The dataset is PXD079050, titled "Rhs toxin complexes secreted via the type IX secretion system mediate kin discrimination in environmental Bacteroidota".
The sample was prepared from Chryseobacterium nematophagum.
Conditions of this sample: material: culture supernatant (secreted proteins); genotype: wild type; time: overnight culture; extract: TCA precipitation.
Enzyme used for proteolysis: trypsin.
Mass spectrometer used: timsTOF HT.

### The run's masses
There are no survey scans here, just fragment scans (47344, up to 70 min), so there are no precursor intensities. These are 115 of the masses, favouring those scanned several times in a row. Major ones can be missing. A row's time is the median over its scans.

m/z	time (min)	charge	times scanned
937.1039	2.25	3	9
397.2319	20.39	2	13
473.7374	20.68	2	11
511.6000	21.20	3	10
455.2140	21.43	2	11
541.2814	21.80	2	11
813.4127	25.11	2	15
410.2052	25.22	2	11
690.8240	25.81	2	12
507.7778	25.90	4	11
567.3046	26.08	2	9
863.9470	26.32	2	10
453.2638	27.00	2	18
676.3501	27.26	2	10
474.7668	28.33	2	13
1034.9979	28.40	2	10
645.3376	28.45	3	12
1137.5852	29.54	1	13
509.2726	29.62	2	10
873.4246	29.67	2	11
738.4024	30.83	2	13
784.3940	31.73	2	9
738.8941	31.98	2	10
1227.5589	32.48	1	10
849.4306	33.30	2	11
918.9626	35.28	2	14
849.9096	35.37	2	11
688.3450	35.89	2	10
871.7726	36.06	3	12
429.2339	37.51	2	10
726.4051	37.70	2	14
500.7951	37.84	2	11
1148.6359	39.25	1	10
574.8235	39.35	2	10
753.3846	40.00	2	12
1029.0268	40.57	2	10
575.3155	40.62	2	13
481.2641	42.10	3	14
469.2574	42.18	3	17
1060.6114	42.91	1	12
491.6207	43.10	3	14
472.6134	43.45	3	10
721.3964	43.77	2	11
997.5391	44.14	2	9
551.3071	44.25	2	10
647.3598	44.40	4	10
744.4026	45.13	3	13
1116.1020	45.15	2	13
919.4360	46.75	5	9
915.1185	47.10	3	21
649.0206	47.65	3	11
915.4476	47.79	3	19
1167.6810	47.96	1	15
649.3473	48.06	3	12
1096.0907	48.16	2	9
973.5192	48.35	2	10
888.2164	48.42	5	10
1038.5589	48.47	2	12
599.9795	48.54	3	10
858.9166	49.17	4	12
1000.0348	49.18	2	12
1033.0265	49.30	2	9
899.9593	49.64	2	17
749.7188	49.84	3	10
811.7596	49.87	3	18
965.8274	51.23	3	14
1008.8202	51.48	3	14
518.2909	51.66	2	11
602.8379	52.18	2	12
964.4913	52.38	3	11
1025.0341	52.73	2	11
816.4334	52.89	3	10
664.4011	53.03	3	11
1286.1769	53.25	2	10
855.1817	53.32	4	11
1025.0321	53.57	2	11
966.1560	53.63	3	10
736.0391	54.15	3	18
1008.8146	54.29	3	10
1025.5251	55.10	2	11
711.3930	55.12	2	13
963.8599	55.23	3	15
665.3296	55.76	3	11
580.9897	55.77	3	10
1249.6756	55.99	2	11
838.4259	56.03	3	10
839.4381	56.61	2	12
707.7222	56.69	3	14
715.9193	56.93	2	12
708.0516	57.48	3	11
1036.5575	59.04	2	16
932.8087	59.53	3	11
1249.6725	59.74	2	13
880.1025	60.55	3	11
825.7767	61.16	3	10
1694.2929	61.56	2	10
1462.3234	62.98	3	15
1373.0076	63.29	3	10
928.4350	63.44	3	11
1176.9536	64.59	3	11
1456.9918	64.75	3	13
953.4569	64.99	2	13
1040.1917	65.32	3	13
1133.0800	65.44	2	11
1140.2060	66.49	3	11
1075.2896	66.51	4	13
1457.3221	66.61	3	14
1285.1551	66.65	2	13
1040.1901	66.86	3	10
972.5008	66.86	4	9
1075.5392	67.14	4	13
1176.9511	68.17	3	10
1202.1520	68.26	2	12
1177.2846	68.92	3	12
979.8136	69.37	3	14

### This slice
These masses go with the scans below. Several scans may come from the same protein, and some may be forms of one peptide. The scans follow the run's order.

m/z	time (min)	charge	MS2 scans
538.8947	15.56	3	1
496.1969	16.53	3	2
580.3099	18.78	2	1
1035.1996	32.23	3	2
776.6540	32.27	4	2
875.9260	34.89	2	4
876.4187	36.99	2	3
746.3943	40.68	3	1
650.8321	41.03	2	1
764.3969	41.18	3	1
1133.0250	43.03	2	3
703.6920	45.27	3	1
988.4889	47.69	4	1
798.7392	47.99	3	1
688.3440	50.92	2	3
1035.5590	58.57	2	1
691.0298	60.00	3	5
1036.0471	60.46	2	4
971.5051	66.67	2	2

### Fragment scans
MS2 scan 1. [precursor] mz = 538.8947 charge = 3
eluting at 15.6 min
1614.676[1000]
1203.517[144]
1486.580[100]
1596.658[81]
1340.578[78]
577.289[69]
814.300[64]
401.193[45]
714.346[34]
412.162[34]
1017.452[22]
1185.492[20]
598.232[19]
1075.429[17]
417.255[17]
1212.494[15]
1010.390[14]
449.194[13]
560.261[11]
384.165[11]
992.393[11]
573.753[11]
Assignment: [-17.0265]-QYHGETDSHC[+57.0215]NRK
How sure: 99%
Protein: Triosephosphate isomerase (tpiA, A0A3M7L7U7)
Fragment assignments:
  384.17 a3
  401.19 y6++
  412.16 b3
  417.26 y3
  560.26 y4-NH3
  573.75 y9++
  577.29 y4
  598.23 b5
  714.35 y5
  814.30 b7
  1017.45 y8
  1203.52 y10
  1340.58 y11
  1614.68 parent

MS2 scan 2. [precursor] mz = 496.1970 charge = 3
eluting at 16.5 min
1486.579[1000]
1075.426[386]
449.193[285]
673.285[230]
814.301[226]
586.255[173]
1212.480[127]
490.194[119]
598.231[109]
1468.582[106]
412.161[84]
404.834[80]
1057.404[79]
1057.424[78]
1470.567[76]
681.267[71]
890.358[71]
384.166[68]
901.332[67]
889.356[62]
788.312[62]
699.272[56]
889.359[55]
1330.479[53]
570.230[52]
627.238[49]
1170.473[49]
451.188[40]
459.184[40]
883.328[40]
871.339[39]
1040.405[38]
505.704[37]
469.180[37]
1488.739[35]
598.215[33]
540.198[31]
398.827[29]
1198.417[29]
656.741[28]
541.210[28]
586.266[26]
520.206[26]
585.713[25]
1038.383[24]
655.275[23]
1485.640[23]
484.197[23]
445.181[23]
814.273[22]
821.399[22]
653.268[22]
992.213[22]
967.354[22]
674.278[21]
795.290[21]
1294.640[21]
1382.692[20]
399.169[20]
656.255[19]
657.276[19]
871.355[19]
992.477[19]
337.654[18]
Compared with scan 1, this peptide measures about 128.09 Da lighter. Shared peaks include scan 1's b3, b5 and b7. Moved by the same mass: scan 1's y4 to 449.19 (y3 here), y5 to 586.26 (y4 here), y8 to 889.36 (y7 here), y10 to 1075.43 (y9 here), y11 to 1212.48 (y10 here).
Assignment: [-17.0265]-QYHGETDSHC[+57.0215]NR
How sure: 99%
Protein: Triosephosphate isomerase (tpiA, A0A3M7L7U7)
Fragment assignments:
  384.17 a3
  404.83 y10+++
  412.16 b3
  445.18 y7++
  449.19 y3
  459.18 y11+++
  469.18 b4
  490.19 parent-H2O+++
  570.23 a5
  586.26 y4
  598.23 b5
  655.28 y5-H2O
  656.26 y5-NH3
  656.74 b11++
  673.29 y5
  681.27 b6-H2O
  699.27 b6
  788.31 y6
  814.30 b7
  871.36 y7-H2O
  883.33 b8-H2O
  889.36 y7
  901.33 b8
  1038.38 b9
  1057.40 y9-H2O
  1075.43 y9
  1198.42 b10
  1212.48 y10
  1486.58 parent

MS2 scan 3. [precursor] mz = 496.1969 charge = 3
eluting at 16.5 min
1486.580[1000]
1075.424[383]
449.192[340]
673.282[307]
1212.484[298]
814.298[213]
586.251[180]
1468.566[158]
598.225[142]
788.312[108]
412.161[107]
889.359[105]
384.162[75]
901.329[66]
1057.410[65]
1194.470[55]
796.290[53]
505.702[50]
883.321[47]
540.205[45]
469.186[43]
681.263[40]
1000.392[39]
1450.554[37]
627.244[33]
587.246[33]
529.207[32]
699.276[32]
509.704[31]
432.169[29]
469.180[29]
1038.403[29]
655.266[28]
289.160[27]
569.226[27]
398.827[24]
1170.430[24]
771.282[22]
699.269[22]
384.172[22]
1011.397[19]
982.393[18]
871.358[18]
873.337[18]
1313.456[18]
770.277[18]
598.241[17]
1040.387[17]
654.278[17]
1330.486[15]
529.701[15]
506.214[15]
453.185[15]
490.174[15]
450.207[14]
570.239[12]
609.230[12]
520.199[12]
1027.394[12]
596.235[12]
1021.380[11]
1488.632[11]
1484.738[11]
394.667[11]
Same precursor as scan 2 and at about the same time. Recurring here: scan 2's b9, y3, y4, y5, y6, y7, y9 and y10.
Assignment: [-17.0265]-QYHGETDSHC[+57.0215]NR
How sure: 99%
Protein: Triosephosphate isomerase (tpiA, A0A3M7L7U7)
Fragment assignments:
  289.16 y2
  384.16 a3
  412.16 b3
  432.17 y3-NH3
  449.19 y3
  469.18 b4
  509.70 y8++
  529.21 y9-H2O++
  529.70 y9-NH3++
  569.23 y4-NH3
  586.25 y4
  598.23 b5
  655.27 y5-H2O
  673.28 y5
  681.26 b6-H2O
  699.28 b6
  771.28 y6-NH3
  788.31 y6
  796.29 b7-H2O
  814.30 b7
  871.36 y7-H2O
  873.34 a8
  883.32 b8-H2O
  889.36 y7
  901.33 b8
  1000.39 y8-H2O
  1038.40 b9
  1057.41 y9-H2O
  1075.42 y9
  1194.47 y10-H2O
  1212.48 y10
  1486.58 parent

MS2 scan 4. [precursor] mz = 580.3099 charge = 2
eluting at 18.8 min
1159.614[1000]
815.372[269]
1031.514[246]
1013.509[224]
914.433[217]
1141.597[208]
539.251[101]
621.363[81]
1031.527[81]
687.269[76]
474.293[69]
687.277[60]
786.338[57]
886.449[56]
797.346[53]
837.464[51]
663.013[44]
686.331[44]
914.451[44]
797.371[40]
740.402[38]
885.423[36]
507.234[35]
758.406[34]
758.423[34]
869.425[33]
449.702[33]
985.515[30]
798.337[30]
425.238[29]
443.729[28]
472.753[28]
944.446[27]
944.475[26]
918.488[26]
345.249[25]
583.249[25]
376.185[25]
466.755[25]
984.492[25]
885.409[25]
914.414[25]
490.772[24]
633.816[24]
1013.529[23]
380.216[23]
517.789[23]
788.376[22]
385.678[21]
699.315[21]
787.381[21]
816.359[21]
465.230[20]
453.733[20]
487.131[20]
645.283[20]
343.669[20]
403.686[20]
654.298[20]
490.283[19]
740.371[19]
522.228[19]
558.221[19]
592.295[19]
Assignment: KSGQ[+0.9840]HFEVVK
How sure: 95%
Protein: Triosephosphate isomerase (tpiA, A0A3M7L7U7)
Fragment assignments:
  343.67 b6++
  345.25 y3
  472.75 y8++
  474.29 y4
  522.23 b5-NH3
  539.25 b5
  621.36 y5
  686.33 b6
  740.40 y6-H2O
  758.42 y6
  787.38 a7
  797.35 b7-H2O
  798.34 b7-NH3
  815.37 b7
  886.45 a8
  914.43 b8
  944.48 y8
  985.52 a9
  1013.51 b9
  1031.51 y9
  1159.61 parent

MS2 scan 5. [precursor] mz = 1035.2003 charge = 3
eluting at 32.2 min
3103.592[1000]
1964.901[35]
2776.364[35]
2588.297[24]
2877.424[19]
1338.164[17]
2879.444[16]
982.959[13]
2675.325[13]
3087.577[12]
Assignment: IITTSGGGALVC[+57.0215]HTQEDKDKAVFLSTQAR
How sure: 60%
Protein: GDP-perosamine synthase (D1631_06950, A0A3M7TDL3), if the peptide is right
Fragment assignments:
  1338.16 y25++
  2588.30 y24
  2675.33 y25
  2776.36 y26
  2877.42 y27
  3103.59 parent

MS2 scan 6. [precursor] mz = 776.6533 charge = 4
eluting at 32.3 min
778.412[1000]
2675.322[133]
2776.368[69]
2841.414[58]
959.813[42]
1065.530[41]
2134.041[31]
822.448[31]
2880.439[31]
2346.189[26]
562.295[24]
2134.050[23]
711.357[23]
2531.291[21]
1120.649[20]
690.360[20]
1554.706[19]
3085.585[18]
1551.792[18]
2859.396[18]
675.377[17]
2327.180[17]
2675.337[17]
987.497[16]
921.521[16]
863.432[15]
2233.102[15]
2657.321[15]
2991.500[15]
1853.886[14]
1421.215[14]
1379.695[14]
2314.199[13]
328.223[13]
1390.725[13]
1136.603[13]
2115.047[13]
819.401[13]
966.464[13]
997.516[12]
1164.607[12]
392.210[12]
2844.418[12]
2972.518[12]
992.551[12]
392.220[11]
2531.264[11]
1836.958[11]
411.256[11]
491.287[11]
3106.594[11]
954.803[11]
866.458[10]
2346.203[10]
Assignment: IITTSGGGALVC[+57.0215]HTQEDKDKAVFLSTQAR
How sure: 99%
Protein: GDP-perosamine synthase (D1631_06950, A0A3M7TDL3)
Fragment assignments:
  328.22 b3
  411.26 b4-H2O
  562.30 y5
  675.38 y6
  822.45 y7
  863.43 y24+++
  921.52 y8
  959.81 y27+++
  987.50 y17++
  992.55 y9
  997.52 y28+++
  1120.65 y10
  1164.61 y20-H2O++
  1379.70 y26-H2O++
  1421.22 b27-NH3++
  1836.96 y16
  2134.04 y18
  2233.10 y19
  2346.19 y20
  2531.26 y23
  2657.32 y25-H2O
  2675.32 y25
  2776.37 y26
  2841.41 b27-NH3
  2859.40 y27-H2O
  2972.52 y28-H2O

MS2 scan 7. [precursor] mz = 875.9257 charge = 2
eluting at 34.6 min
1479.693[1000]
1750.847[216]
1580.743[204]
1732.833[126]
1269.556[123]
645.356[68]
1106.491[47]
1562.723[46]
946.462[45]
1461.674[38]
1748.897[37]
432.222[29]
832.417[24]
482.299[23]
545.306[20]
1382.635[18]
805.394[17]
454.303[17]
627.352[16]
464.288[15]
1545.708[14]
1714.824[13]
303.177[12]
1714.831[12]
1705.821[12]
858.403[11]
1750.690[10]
Assignment: GLTPIYC[+57.0215]NGETLEQR
How sure: 99%
Protein: Triosephosphate isomerase (tpiA, A0A3M7L7U7)
Fragment assignments:
  303.18 y2
  432.22 y3
  454.30 a5
  464.29 b5-H2O
  482.30 b5
  545.31 y4
  627.35 b6-H2O
  645.36 b6
  805.39 b7
  832.42 y7
  946.46 y8
  1106.49 y9
  1269.56 y10
  1382.64 y11
  1461.67 y12-H2O
  1479.69 y12
  1562.72 y13-H2O
  1580.74 y13
  1750.85 parent

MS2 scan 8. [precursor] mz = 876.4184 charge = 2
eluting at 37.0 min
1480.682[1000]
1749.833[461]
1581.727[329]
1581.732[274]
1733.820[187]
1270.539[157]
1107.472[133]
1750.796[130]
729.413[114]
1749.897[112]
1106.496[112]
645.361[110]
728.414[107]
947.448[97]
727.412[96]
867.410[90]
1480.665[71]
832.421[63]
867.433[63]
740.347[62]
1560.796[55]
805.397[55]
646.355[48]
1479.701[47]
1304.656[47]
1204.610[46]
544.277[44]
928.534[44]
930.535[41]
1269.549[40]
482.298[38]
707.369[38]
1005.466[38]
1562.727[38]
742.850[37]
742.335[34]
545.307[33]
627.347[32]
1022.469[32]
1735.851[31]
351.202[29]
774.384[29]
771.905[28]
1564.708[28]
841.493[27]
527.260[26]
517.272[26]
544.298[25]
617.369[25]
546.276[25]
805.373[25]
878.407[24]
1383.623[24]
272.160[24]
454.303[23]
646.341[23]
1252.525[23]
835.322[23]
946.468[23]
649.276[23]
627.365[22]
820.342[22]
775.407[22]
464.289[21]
Relative to scan 7, this peptide measures about 0.99 Da heavier. Shared peaks include that scan's b5, b6, b7, y4 and y7. Shifted by that mass: scan 7's y8 to 947.45, y9 to 1107.47, y10 to 1270.54, y11 to 1383.62, y12 to 1480.67.
Assignment: GLTPIYC[+57.0215]N[+0.9840]GETLEQR
How sure: 99%
Protein: Triosephosphate isomerase (tpiA, A0A3M7L7U7)
Fragment assignments:
  272.16 b3
  351.20 b4-H2O
  454.30 a5
  464.29 b5-H2O
  482.30 b5
  545.31 y4
  617.37 a6
  627.35 b6-H2O
  645.36 b6
  646.36 y5
  775.41 y6
  805.40 b7
  832.42 y7
  867.41 parent-H2O++
  947.45 y8
  1106.50 b10
  1107.47 y9
  1252.53 y10-H2O
  1270.54 y10
  1383.62 y11
  1480.67 y12
  1564.71 y13-NH3
  1581.73 y13

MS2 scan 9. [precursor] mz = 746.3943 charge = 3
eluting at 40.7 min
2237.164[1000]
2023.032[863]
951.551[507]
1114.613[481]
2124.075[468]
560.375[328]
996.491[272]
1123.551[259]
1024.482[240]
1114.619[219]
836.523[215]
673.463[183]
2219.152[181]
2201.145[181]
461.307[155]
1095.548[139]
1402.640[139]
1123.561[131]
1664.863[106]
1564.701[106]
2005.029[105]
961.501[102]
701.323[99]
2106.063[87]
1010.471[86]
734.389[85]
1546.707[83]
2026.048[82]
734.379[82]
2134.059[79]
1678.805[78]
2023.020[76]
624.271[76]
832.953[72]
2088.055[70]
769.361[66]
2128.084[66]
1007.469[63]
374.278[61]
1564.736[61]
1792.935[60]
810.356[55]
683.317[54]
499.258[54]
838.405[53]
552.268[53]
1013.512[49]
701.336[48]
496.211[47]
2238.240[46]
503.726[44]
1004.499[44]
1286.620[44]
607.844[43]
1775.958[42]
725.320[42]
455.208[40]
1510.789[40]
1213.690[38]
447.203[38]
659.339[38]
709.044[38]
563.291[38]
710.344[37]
Assignment: LTTEQHQWVYDYIVSVKK
How sure: 99%
Protein: Cytochrome C (D1632_01175, A0A3M7LEV6)
Fragment assignments:
  374.28 y3
  461.31 y4
  496.21 int TEQH
  560.38 y5
  673.46 y6
  701.32 b11++
  710.34 b6
  832.95 y13++
  836.52 y7
  838.41 b7
  951.55 y8
  961.50 y15++
  996.49 a8
  1007.47 b8-NH3
  1024.48 b8
  1114.61 y9
  1123.55 b9
  1213.69 y10
  1286.62 b10
  1510.79 y12-NH3
  1546.71 b12-H2O
  1564.70 b12
  1664.86 y13
  1792.94 y14
  2005.03 y16-H2O
  2023.03 y16
  2106.06 y17-H2O
  2124.08 y17
  2237.16 parent

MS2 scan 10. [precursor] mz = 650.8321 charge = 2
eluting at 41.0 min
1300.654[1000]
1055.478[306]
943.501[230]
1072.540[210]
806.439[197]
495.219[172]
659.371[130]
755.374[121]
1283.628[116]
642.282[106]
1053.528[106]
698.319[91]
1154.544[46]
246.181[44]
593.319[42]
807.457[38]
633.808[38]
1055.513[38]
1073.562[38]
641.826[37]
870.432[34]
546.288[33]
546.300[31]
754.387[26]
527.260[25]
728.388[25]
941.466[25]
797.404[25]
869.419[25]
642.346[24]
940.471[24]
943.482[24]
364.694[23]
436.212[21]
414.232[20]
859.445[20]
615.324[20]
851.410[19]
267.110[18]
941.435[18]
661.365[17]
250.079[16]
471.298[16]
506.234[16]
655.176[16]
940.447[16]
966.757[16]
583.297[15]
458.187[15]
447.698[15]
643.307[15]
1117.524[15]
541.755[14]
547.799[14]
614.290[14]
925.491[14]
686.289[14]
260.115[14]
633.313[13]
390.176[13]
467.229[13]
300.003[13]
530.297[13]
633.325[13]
Assignment: DLEHFLNADVK
How sure: 99%
Protein: GDP-perosamine synthase (D1631_06950, A0A3M7TDL3)
Fragment assignments:
  246.18 y2
  267.11 int EH
  414.23 y4-H2O
  495.22 b4
  527.26 int LEHF
  546.29 y5
  593.32 y10++
  614.29 a5
  641.83 parent-H2O++
  642.28 b5
  642.35 y6-NH3
  659.37 y6
  755.37 b6
  806.44 y7
  851.41 b7-H2O
  869.42 b7
  925.49 y8-H2O
  940.45 b8
  943.50 y8
  1055.48 b9
  1055.51 y9-NH3
  1072.54 y9
  1154.54 b10
  1300.65 parent

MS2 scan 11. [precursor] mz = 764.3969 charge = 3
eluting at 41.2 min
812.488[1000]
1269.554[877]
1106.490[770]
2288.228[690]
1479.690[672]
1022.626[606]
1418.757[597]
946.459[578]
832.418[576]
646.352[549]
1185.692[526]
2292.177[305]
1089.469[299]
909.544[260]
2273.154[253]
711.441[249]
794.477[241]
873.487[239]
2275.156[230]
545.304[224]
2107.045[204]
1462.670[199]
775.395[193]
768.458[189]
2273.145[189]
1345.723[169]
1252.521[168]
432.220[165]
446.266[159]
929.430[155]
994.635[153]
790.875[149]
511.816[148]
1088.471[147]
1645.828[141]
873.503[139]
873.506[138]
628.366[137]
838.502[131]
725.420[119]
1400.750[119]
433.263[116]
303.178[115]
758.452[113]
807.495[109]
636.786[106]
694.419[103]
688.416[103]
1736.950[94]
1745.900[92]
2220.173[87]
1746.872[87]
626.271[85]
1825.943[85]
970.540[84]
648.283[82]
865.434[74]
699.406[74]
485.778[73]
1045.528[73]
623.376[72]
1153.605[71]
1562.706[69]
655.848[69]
Against scan 7, the neutral mass is about 540.33 Da heavier. Recurring here: scan 7's y2, y3, y4, y7, y8, y9, y10 and y12. Moved by the same mass: scan 7's b5 to 1022.63 (b10 here), b6 to 1185.69 (b11 here), b7 to 1345.72 (b12 here).
Assignment: LALDKGLTPIYC[+57.0215]NGETLEQR
How sure: 99%
Protein: Triosephosphate isomerase (tpiA, A0A3M7L7U7)
Fragment assignments:
  303.18 y2
  432.22 y3
  446.27 b9-H2O++
  511.82 b10++
  545.30 y4
  626.27 y10-H2O++
  646.35 y5
  648.28 int PIYC[+57.0215]N
  694.42 b7-NH3
  711.44 b7
  775.40 y6
  790.88 y13++
  794.48 b8-H2O
  812.49 b8
  832.42 y7
  865.43 b16-NH3++
  909.54 b9
  929.43 y8-NH3
  946.46 y8
  994.64 a10
  1022.63 b10
  1088.47 y9-H2O
  1089.47 y9-NH3
  1106.49 y9
  1185.69 b11
  1252.52 y10-NH3
  1269.55 y10
  1345.72 b12
  1462.67 y12-NH3
  1479.69 y12
  1645.83 b15
  1746.87 b16
  2107.05 y18

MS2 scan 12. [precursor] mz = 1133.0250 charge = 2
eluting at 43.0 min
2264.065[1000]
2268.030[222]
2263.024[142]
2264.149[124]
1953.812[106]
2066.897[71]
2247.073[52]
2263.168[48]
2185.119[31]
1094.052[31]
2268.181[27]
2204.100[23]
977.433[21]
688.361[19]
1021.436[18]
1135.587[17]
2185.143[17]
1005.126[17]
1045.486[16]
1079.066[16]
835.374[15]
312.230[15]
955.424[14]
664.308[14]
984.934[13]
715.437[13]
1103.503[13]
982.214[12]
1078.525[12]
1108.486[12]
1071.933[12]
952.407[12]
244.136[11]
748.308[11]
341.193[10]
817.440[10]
Assignment: VVLPDTMAGC[+57.0215]SLADGC[+57.0215]SGEGLR
How sure: 60%
Protein: Quinolinate synthase (nadA, A0A3M7L5C0), if the peptide is right
Fragment assignments:
  312.23 b3
  835.37 y8
  1021.44 y10
  1953.81 y19
  2066.90 y20

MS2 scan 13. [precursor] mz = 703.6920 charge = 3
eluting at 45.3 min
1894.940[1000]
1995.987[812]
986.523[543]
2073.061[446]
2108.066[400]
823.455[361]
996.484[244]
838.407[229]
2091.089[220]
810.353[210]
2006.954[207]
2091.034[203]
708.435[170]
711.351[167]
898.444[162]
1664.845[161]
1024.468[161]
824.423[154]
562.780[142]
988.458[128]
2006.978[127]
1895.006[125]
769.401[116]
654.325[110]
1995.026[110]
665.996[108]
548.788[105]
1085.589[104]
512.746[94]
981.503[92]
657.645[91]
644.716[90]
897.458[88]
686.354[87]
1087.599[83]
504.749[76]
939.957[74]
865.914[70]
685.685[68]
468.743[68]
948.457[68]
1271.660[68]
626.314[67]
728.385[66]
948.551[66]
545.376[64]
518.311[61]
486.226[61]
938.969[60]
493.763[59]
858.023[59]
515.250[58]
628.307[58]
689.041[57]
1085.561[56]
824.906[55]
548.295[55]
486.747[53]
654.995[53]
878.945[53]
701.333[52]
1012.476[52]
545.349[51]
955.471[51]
Compared with scan 9, this peptide measures about 128.11 Da lighter. Shared peaks include that scan's b7 and b11++. Shifted by that mass, divided by the ion's charge: that scan's y8 to 823.46 (y7 here), y9 to 986.52 (y8 here), y10 to 1085.59 (y9 here), y14 to 1664.85 (y13 here), y15++ to 897.46 (y14++ here).
Assignment: LTTEQHQWVYDYIVSVK
How sure: 99%
Protein: Cytochrome C (D1632_01175, A0A3M7LEV6)
Fragment assignments:
  493.76 y8++
  512.75 b8++
  545.38 y5
  666.00 y16+++
  701.33 b11++
  708.44 y6
  823.46 y7
  824.42 y13-NH3++
  838.41 b7
  897.46 y14++
  938.97 y15-H2O++
  986.52 y8
  1085.59 y9
  1271.66 y10
  1664.85 y13
  1894.94 y15
  1995.99 y16

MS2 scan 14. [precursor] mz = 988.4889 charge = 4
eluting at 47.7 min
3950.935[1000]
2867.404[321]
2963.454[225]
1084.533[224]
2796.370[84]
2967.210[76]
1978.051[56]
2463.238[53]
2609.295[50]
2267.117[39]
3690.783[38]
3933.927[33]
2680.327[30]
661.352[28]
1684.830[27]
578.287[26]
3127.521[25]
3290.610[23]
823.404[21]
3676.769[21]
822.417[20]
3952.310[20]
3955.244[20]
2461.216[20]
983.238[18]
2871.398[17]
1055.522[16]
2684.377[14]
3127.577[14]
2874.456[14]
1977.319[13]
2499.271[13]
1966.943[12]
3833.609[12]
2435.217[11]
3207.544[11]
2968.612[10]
Assignment: FLEENIESRPLWKPMHMQPVFADAPYYGGTVAEK
How sure: 60%
Protein: GDP-perosamine synthase (D1631_06950, A0A3M7TDL3), if the peptide is right
Fragment assignments:
  578.29 y11++
  661.35 y7
  1084.53 y10
  1684.83 y16
  2267.12 b18
  2463.24 b20
  2796.37 b23
  2867.40 b24
  3127.52 b26
  3290.61 b27
  3690.78 y32
  3950.94 parent

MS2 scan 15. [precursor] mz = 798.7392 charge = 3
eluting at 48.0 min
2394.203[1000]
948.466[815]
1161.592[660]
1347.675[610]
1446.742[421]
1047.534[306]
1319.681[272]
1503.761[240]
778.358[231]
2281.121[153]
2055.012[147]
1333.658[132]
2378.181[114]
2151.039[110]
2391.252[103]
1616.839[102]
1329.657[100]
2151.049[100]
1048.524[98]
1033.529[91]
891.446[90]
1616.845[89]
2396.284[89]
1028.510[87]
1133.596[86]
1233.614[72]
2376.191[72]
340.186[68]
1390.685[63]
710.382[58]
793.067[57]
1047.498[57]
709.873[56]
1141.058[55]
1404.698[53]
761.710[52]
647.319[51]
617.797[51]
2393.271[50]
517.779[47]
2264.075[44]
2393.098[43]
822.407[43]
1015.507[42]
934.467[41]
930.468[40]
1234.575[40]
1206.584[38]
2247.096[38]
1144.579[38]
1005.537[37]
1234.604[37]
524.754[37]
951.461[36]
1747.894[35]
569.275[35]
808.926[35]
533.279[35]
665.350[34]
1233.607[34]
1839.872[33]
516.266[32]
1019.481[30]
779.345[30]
Assignment: LPEPTAHTSVQWVGIMNSMAPK
How sure: 99%
Protein: Cytochrome C (D1632_01175, A0A3M7LEV6)
Fragment assignments:
  340.19 b3
  533.28 y5
  647.32 y6
  778.36 y7
  793.07 parent-NH3+++
  808.93 b15++
  891.45 y8
  934.47 b9
  948.47 y9
  1005.54 a10
  1033.53 b10
  1047.53 y10
  1133.60 a11
  1141.06 y21++
  1144.58 b11-NH3
  1161.59 b11
  1233.61 y11
  1319.68 a12
  1329.66 b12-H2O
  1347.68 b12
  1446.74 b13
  1503.76 b14
  1616.85 b15
  1747.89 b16
  1839.87 y17-NH3
  2055.01 y19
  2151.04 b20
  2264.08 y21-NH3
  2281.12 y21
  2394.20 parent

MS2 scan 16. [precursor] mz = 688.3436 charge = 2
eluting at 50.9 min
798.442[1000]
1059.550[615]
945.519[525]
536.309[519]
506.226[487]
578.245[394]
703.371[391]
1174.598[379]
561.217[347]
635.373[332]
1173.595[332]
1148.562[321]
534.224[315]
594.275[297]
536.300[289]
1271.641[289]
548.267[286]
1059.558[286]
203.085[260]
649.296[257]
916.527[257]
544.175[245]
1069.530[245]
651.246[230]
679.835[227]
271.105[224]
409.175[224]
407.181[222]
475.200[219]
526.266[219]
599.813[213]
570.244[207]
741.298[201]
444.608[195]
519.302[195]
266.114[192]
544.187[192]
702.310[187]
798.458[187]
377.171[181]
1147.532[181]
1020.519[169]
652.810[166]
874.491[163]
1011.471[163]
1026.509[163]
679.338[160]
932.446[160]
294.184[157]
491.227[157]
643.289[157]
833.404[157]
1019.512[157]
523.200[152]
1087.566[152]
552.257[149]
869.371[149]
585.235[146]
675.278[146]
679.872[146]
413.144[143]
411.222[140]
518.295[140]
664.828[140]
Assignment: AMNNFYVELFK
How sure: 99%
Protein: GDP-perosamine synthase (D1631_06950, A0A3M7TDL3)
Fragment assignments:
  203.09 b2
  294.18 y2
  518.30 y4-H2O
  536.31 y4
  561.22 b5-NH3
  578.25 b5
  635.37 y5
  652.81 y10++
  679.34 parent-H2O++
  679.84 parent-NH3++
  741.30 b6
  798.44 y6
  945.52 y7
  1059.55 y8
  1173.60 y9
  1174.60 y9 13C

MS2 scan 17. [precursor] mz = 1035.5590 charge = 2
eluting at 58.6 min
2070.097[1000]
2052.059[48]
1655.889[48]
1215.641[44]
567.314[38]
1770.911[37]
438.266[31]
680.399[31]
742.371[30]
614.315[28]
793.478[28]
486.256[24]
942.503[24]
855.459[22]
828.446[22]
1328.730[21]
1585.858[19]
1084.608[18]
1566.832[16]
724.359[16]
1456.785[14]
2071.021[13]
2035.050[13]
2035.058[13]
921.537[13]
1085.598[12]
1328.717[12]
Assignment: SVIDAQQLMYQLLEYKK
How sure: 98%
Protein: Triosephosphate isomerase (tpiA, A0A3M7L7U7)
Fragment assignments:
  438.27 y3
  486.26 b5
  567.31 y4
  614.32 b6
  680.40 y5
  724.36 b7-H2O
  742.37 b7
  793.48 y6
  828.45 y13++
  855.46 b8
  921.54 y7
  942.50 y15++
  1084.61 y8
  1215.64 y9
  1328.73 y10
  1456.79 y11
  1566.83 y12-H2O
  1655.89 y13
  1770.91 y14
  2070.10 parent

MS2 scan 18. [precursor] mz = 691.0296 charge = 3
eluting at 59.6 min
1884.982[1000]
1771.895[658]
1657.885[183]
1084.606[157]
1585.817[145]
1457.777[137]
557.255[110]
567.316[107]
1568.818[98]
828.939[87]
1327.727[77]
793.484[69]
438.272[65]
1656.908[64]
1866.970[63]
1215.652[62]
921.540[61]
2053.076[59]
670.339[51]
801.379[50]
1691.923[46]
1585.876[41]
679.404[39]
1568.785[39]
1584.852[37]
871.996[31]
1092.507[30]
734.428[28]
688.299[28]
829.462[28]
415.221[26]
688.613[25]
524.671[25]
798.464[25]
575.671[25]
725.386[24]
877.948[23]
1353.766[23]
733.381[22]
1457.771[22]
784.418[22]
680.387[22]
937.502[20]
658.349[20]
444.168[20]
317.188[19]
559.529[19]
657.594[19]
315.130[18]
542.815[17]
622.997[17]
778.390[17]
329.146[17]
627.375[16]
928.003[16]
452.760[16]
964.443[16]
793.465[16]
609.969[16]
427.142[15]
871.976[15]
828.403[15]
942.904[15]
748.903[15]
Against scan 17, this peptide measures about 0.96 Da heavier. Recurring here: scan 17's y3, y4, y6, y7, y8 and y9. Shifted by that mass, divided by the ion's charge: scan 17's y11 to 1457.77, y13++ to 828.94, y14 to 1771.90.
Assignment: SVIDAQQ[+0.9840]LMYQLLEYKK
How sure: 95%
Protein: Triosephosphate isomerase (tpiA, A0A3M7L7U7)
Fragment assignments:
  315.13 int DAQ
  329.15 int AQQ[+0.9840]
  415.22 b4
  438.27 y3
  452.76 y7-NH3++
  567.32 y4
  784.42 y12-H2O++
  793.48 y6
  828.94 y13++
  877.95 y14-NH3++
  921.54 y7
  1084.61 y8
  1215.65 y9
  1457.77 y11
  1568.82 y12-NH3
  1585.82 y12
  1771.90 y14
  1866.97 y15-H2O
  1884.98 y15

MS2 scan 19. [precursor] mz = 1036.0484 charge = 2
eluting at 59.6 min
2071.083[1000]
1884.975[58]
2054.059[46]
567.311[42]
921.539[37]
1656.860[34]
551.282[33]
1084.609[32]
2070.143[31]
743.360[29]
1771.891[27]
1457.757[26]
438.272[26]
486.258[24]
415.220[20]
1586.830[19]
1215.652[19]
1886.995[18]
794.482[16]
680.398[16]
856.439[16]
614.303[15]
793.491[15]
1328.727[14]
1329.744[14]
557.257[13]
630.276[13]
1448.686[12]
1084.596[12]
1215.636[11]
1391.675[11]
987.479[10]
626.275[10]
The same neutral mass as scan 18, at another charge and at about the same time. Shared peaks include that scan's y4, y6, y7, y8, y9, y11, y14 and y15.
Assignment: SVIDAQQ[+0.9840]LMYQLLEYKK
How sure: 95%
Protein: Triosephosphate isomerase (tpiA, A0A3M7L7U7)
Fragment assignments:
  415.22 b4
  438.27 y3
  486.26 b5
  567.31 y4
  614.30 b6
  680.40 y5
  743.36 b7
  793.49 y6
  856.44 b8
  921.54 y7
  987.48 b9
  1084.61 y8
  1215.64 y9
  1328.73 y10
  1391.68 b12
  1457.76 y11
  1656.86 y13
  1771.89 y14
  1884.98 y15
  2071.08 parent

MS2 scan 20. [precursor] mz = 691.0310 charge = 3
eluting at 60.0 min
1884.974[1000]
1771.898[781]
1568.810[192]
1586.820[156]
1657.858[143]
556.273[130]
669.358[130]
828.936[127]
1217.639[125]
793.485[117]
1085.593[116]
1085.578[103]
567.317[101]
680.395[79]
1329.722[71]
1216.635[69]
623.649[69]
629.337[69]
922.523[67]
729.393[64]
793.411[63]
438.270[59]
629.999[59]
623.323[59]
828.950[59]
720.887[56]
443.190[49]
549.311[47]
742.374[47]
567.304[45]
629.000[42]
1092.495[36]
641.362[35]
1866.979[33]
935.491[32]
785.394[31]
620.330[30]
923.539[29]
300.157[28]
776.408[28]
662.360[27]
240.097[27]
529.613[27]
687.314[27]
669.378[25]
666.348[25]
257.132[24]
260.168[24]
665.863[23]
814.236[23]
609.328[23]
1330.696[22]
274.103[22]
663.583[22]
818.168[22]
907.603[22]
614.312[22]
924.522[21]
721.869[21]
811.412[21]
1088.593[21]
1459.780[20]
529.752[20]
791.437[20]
Same precursor as scan 18 and at about the same time. A modification may sit on another residue here, which would move the fragments between the two sites. The peaks in common include that scan's y3, y4, y6, y13++, y14 and y15.
Assignment: SVIDAQQLMYQ[+0.9840]LLEYKK
How sure: 99%
Protein: Triosephosphate isomerase (tpiA, A0A3M7L7U7)
Fragment assignments:
  300.16 int IDA
  438.27 y3
  443.19 int DAQQ
  549.31 y4-H2O
  567.32 y4
  614.31 b6
  629.00 y15+++
  629.34 y15+++ 13C
  680.40 y5
  720.89 y11-NH3++
  729.39 y11++
  742.37 b7
  793.41 y12++
  793.49 y6
  828.94 y13++
  922.52 y7
  1085.59 y8
  1216.64 y9
  1329.72 y10
  1568.81 y12-NH3
  1771.90 y14
  1866.98 y15-H2O
  1884.97 y15

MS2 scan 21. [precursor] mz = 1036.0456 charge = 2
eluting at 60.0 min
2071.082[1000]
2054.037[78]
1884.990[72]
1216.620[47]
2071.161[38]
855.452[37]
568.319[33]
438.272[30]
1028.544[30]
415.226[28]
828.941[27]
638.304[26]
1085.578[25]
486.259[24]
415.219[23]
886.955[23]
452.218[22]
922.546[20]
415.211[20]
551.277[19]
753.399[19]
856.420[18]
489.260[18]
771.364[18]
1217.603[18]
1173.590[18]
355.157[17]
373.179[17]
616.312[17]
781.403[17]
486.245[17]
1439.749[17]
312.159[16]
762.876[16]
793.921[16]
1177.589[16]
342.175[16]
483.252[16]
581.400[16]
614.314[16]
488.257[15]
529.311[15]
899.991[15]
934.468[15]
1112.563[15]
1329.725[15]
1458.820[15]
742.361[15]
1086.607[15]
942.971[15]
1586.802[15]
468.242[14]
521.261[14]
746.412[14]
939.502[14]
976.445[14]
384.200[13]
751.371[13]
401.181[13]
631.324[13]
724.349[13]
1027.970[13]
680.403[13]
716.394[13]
Same neutral mass as scan 20, at another charge and at about the same time. Shared peaks include scan 20's b7, y3, y5, y8, y9, y10, y13++ and y15.
Assignment: SVIDAQQLMYQ[+0.9840]LLEYKK
How sure: 95%
Protein: Triosephosphate isomerase (tpiA, A0A3M7L7U7)
Fragment assignments:
  415.22 b4
  438.27 y3
  468.24 b5-H2O
  486.26 b5
  614.31 b6
  680.40 y5
  724.35 b7-H2O
  742.36 b7
  828.94 y13++
  855.45 b8
  934.47 y15-NH3++
  1085.58 y8
  1216.62 y9
  1329.73 y10
  1439.75 y11-H2O
  1884.99 y15
  2071.08 parent

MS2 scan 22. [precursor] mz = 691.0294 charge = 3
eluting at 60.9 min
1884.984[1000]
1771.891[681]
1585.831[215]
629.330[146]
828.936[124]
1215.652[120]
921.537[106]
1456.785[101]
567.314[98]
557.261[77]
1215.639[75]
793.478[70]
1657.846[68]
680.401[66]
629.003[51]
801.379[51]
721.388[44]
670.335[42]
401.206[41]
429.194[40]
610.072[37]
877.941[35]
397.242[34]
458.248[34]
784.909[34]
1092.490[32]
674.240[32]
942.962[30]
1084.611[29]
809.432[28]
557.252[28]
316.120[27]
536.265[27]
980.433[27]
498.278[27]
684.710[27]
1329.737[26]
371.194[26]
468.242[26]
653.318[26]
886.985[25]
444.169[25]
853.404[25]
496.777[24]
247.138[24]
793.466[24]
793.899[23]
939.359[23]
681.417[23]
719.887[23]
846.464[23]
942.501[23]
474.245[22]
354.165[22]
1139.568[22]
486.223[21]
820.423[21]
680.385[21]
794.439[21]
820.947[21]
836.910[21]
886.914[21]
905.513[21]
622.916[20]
The same precursor as scan 18. A modification may sit on another residue here, which would move the fragments between the two sites. Recurring here: that scan's y6, y7, y8, y9, y12, y13++, y14 and y15.
Assignment: SVIDAQ[+0.9840]QLMYQLLEYKK
How sure: 85%
Next best: SVIDAQQ[+0.9840]LMYQLLEYKK (10%)
Protein: Triosephosphate isomerase (tpiA, A0A3M7L7U7)
Fragment assignments for the first candidate:
  371.19 int Q[+0.9840]QL
  397.24 y6++
  444.17 int DAQ[+0.9840]Q
  468.24 b5-H2O
  567.31 y4
  680.40 y5
  719.89 y11-H2O++
  784.91 y12-NH3++
  793.48 y6
  820.42 y13-NH3++
  828.94 y13++
  877.94 y14-NH3++
  921.54 y7
  1084.61 y8
  1215.64 y9
  1456.79 y11
  1585.83 y12
  1771.89 y14
  1884.98 y15

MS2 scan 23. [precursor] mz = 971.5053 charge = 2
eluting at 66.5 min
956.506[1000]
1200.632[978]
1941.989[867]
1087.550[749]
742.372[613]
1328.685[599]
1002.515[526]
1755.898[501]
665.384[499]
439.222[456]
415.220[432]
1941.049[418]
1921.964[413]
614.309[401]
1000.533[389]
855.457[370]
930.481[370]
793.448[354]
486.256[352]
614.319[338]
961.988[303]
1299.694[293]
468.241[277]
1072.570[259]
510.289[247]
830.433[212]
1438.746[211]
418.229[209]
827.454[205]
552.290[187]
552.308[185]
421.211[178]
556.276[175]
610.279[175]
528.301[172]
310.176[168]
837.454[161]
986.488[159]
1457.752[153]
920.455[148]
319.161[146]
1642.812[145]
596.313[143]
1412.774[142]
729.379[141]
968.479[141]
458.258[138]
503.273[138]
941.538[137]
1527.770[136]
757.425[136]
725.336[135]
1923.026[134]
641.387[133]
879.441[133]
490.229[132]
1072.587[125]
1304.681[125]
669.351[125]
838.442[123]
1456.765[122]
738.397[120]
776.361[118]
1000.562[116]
Relative to scan 17, this peptide measures about 128.11 Da lighter. Recurring here: scan 17's b5, b6, b7 and b8. Moved by the same mass: that scan's y6 to 665.38 (y5 here), y7 to 793.45 (y6 here), y8 to 956.51 (y7 here), y9 to 1087.55 (y8 here), y10 to 1200.63 (y9 here).
Assignment: SVIDAQQLMYQLLEYK
How sure: 99%
Protein: Triosephosphate isomerase (tpiA, A0A3M7L7U7)
Fragment assignments:
  310.18 y2
  415.22 b4
  421.21 y3-H2O
  439.22 y3
  458.26 a5
  468.24 b5-H2O
  486.26 b5
  552.31 y4
  596.31 b6-H2O
  614.32 b6
  665.38 y5
  725.34 b7-NH3
  742.37 b7
  793.45 y6
  837.45 b8-H2O
  838.44 b8-NH3
  855.46 b8
  956.51 y7
  968.48 b9-H2O
  986.49 b9
  1087.55 y8
  1200.63 y9
  1328.69 y10
  1438.75 y11-H2O
  1456.77 y11
  1527.77 y12
  1642.81 y13
  1755.90 y14
  1941.99 parent

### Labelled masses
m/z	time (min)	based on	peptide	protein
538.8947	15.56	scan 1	[-17.0265]-QYHGETDSHC[+57.0215]NRK	tpiA
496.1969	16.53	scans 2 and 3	[-17.0265]-QYHGETDSHC[+57.0215]NR	tpiA
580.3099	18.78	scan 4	KSGQ[+0.9840]HFEVVK	tpiA
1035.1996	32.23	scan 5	IITTSGGGALVC[+57.0215]HTQEDKDKAVFLSTQAR (uncertain)	GDP-perosamine synthase (A0A3M7TDL3), if the peptide is right
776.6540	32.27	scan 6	IITTSGGGALVC[+57.0215]HTQEDKDKAVFLSTQAR	GDP-perosamine synthase (A0A3M7TDL3)
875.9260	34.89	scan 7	GLTPIYC[+57.0215]NGETLEQR	tpiA
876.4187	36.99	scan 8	GLTPIYC[+57.0215]N[+0.9840]GETLEQR	tpiA
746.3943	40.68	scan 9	LTTEQHQWVYDYIVSVKK	Cytochrome C (A0A3M7LEV6)
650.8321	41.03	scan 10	DLEHFLNADVK	GDP-perosamine synthase (A0A3M7TDL3)
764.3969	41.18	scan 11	LALDKGLTPIYC[+57.0215]NGETLEQR	tpiA
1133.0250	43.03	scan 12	VVLPDTMAGC[+57.0215]SLADGC[+57.0215]SGEGLR (uncertain)	nadA, if the peptide is right
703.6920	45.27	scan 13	LTTEQHQWVYDYIVSVK	Cytochrome C (A0A3M7LEV6)
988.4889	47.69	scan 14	FLEENIESRPLWKPMHMQPVFADAPYYGGTVAEK (uncertain)	GDP-perosamine synthase (A0A3M7TDL3), if the peptide is right
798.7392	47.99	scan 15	LPEPTAHTSVQWVGIMNSMAPK	Cytochrome C (A0A3M7LEV6)
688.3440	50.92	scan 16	AMNNFYVELFK	GDP-perosamine synthase (A0A3M7TDL3)
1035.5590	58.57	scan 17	SVIDAQQLMYQLLEYKK	tpiA
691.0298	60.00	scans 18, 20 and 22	SVIDAQQLMYQ[+0.9840]LLEYKK	tpiA
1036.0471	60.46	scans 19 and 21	SVIDAQQ[+0.9840]LMYQLLEYKK	tpiA
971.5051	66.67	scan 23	SVIDAQQLMYQLLEYK	tpiA

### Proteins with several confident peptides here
- Scans 1, 2, 3, 4, 7, 8, 11, 17, 18, 19, 20, 21, 22 and 23: 7 peptides of Triosephosphate isomerase (tpiA, A0A3M7L7U7). These scans cover residues 15-31, 101-113 and 116-145 of its 252 residues.
- Scans 6, 10 and 16: 3 peptides of GDP-perosamine synthase (D1631_06950, A0A3M7TDL3). These scans cover residues 42-52, 192-220 and 261-271 of its 378 residues. Scans 5 and 14 may belong here too.
- Scans 9, 13 and 15: 3 peptides of Cytochrome C (D1632_01175, A0A3M7LEV6). These scans cover residues 57-78 and 81-98 of its 98 residues.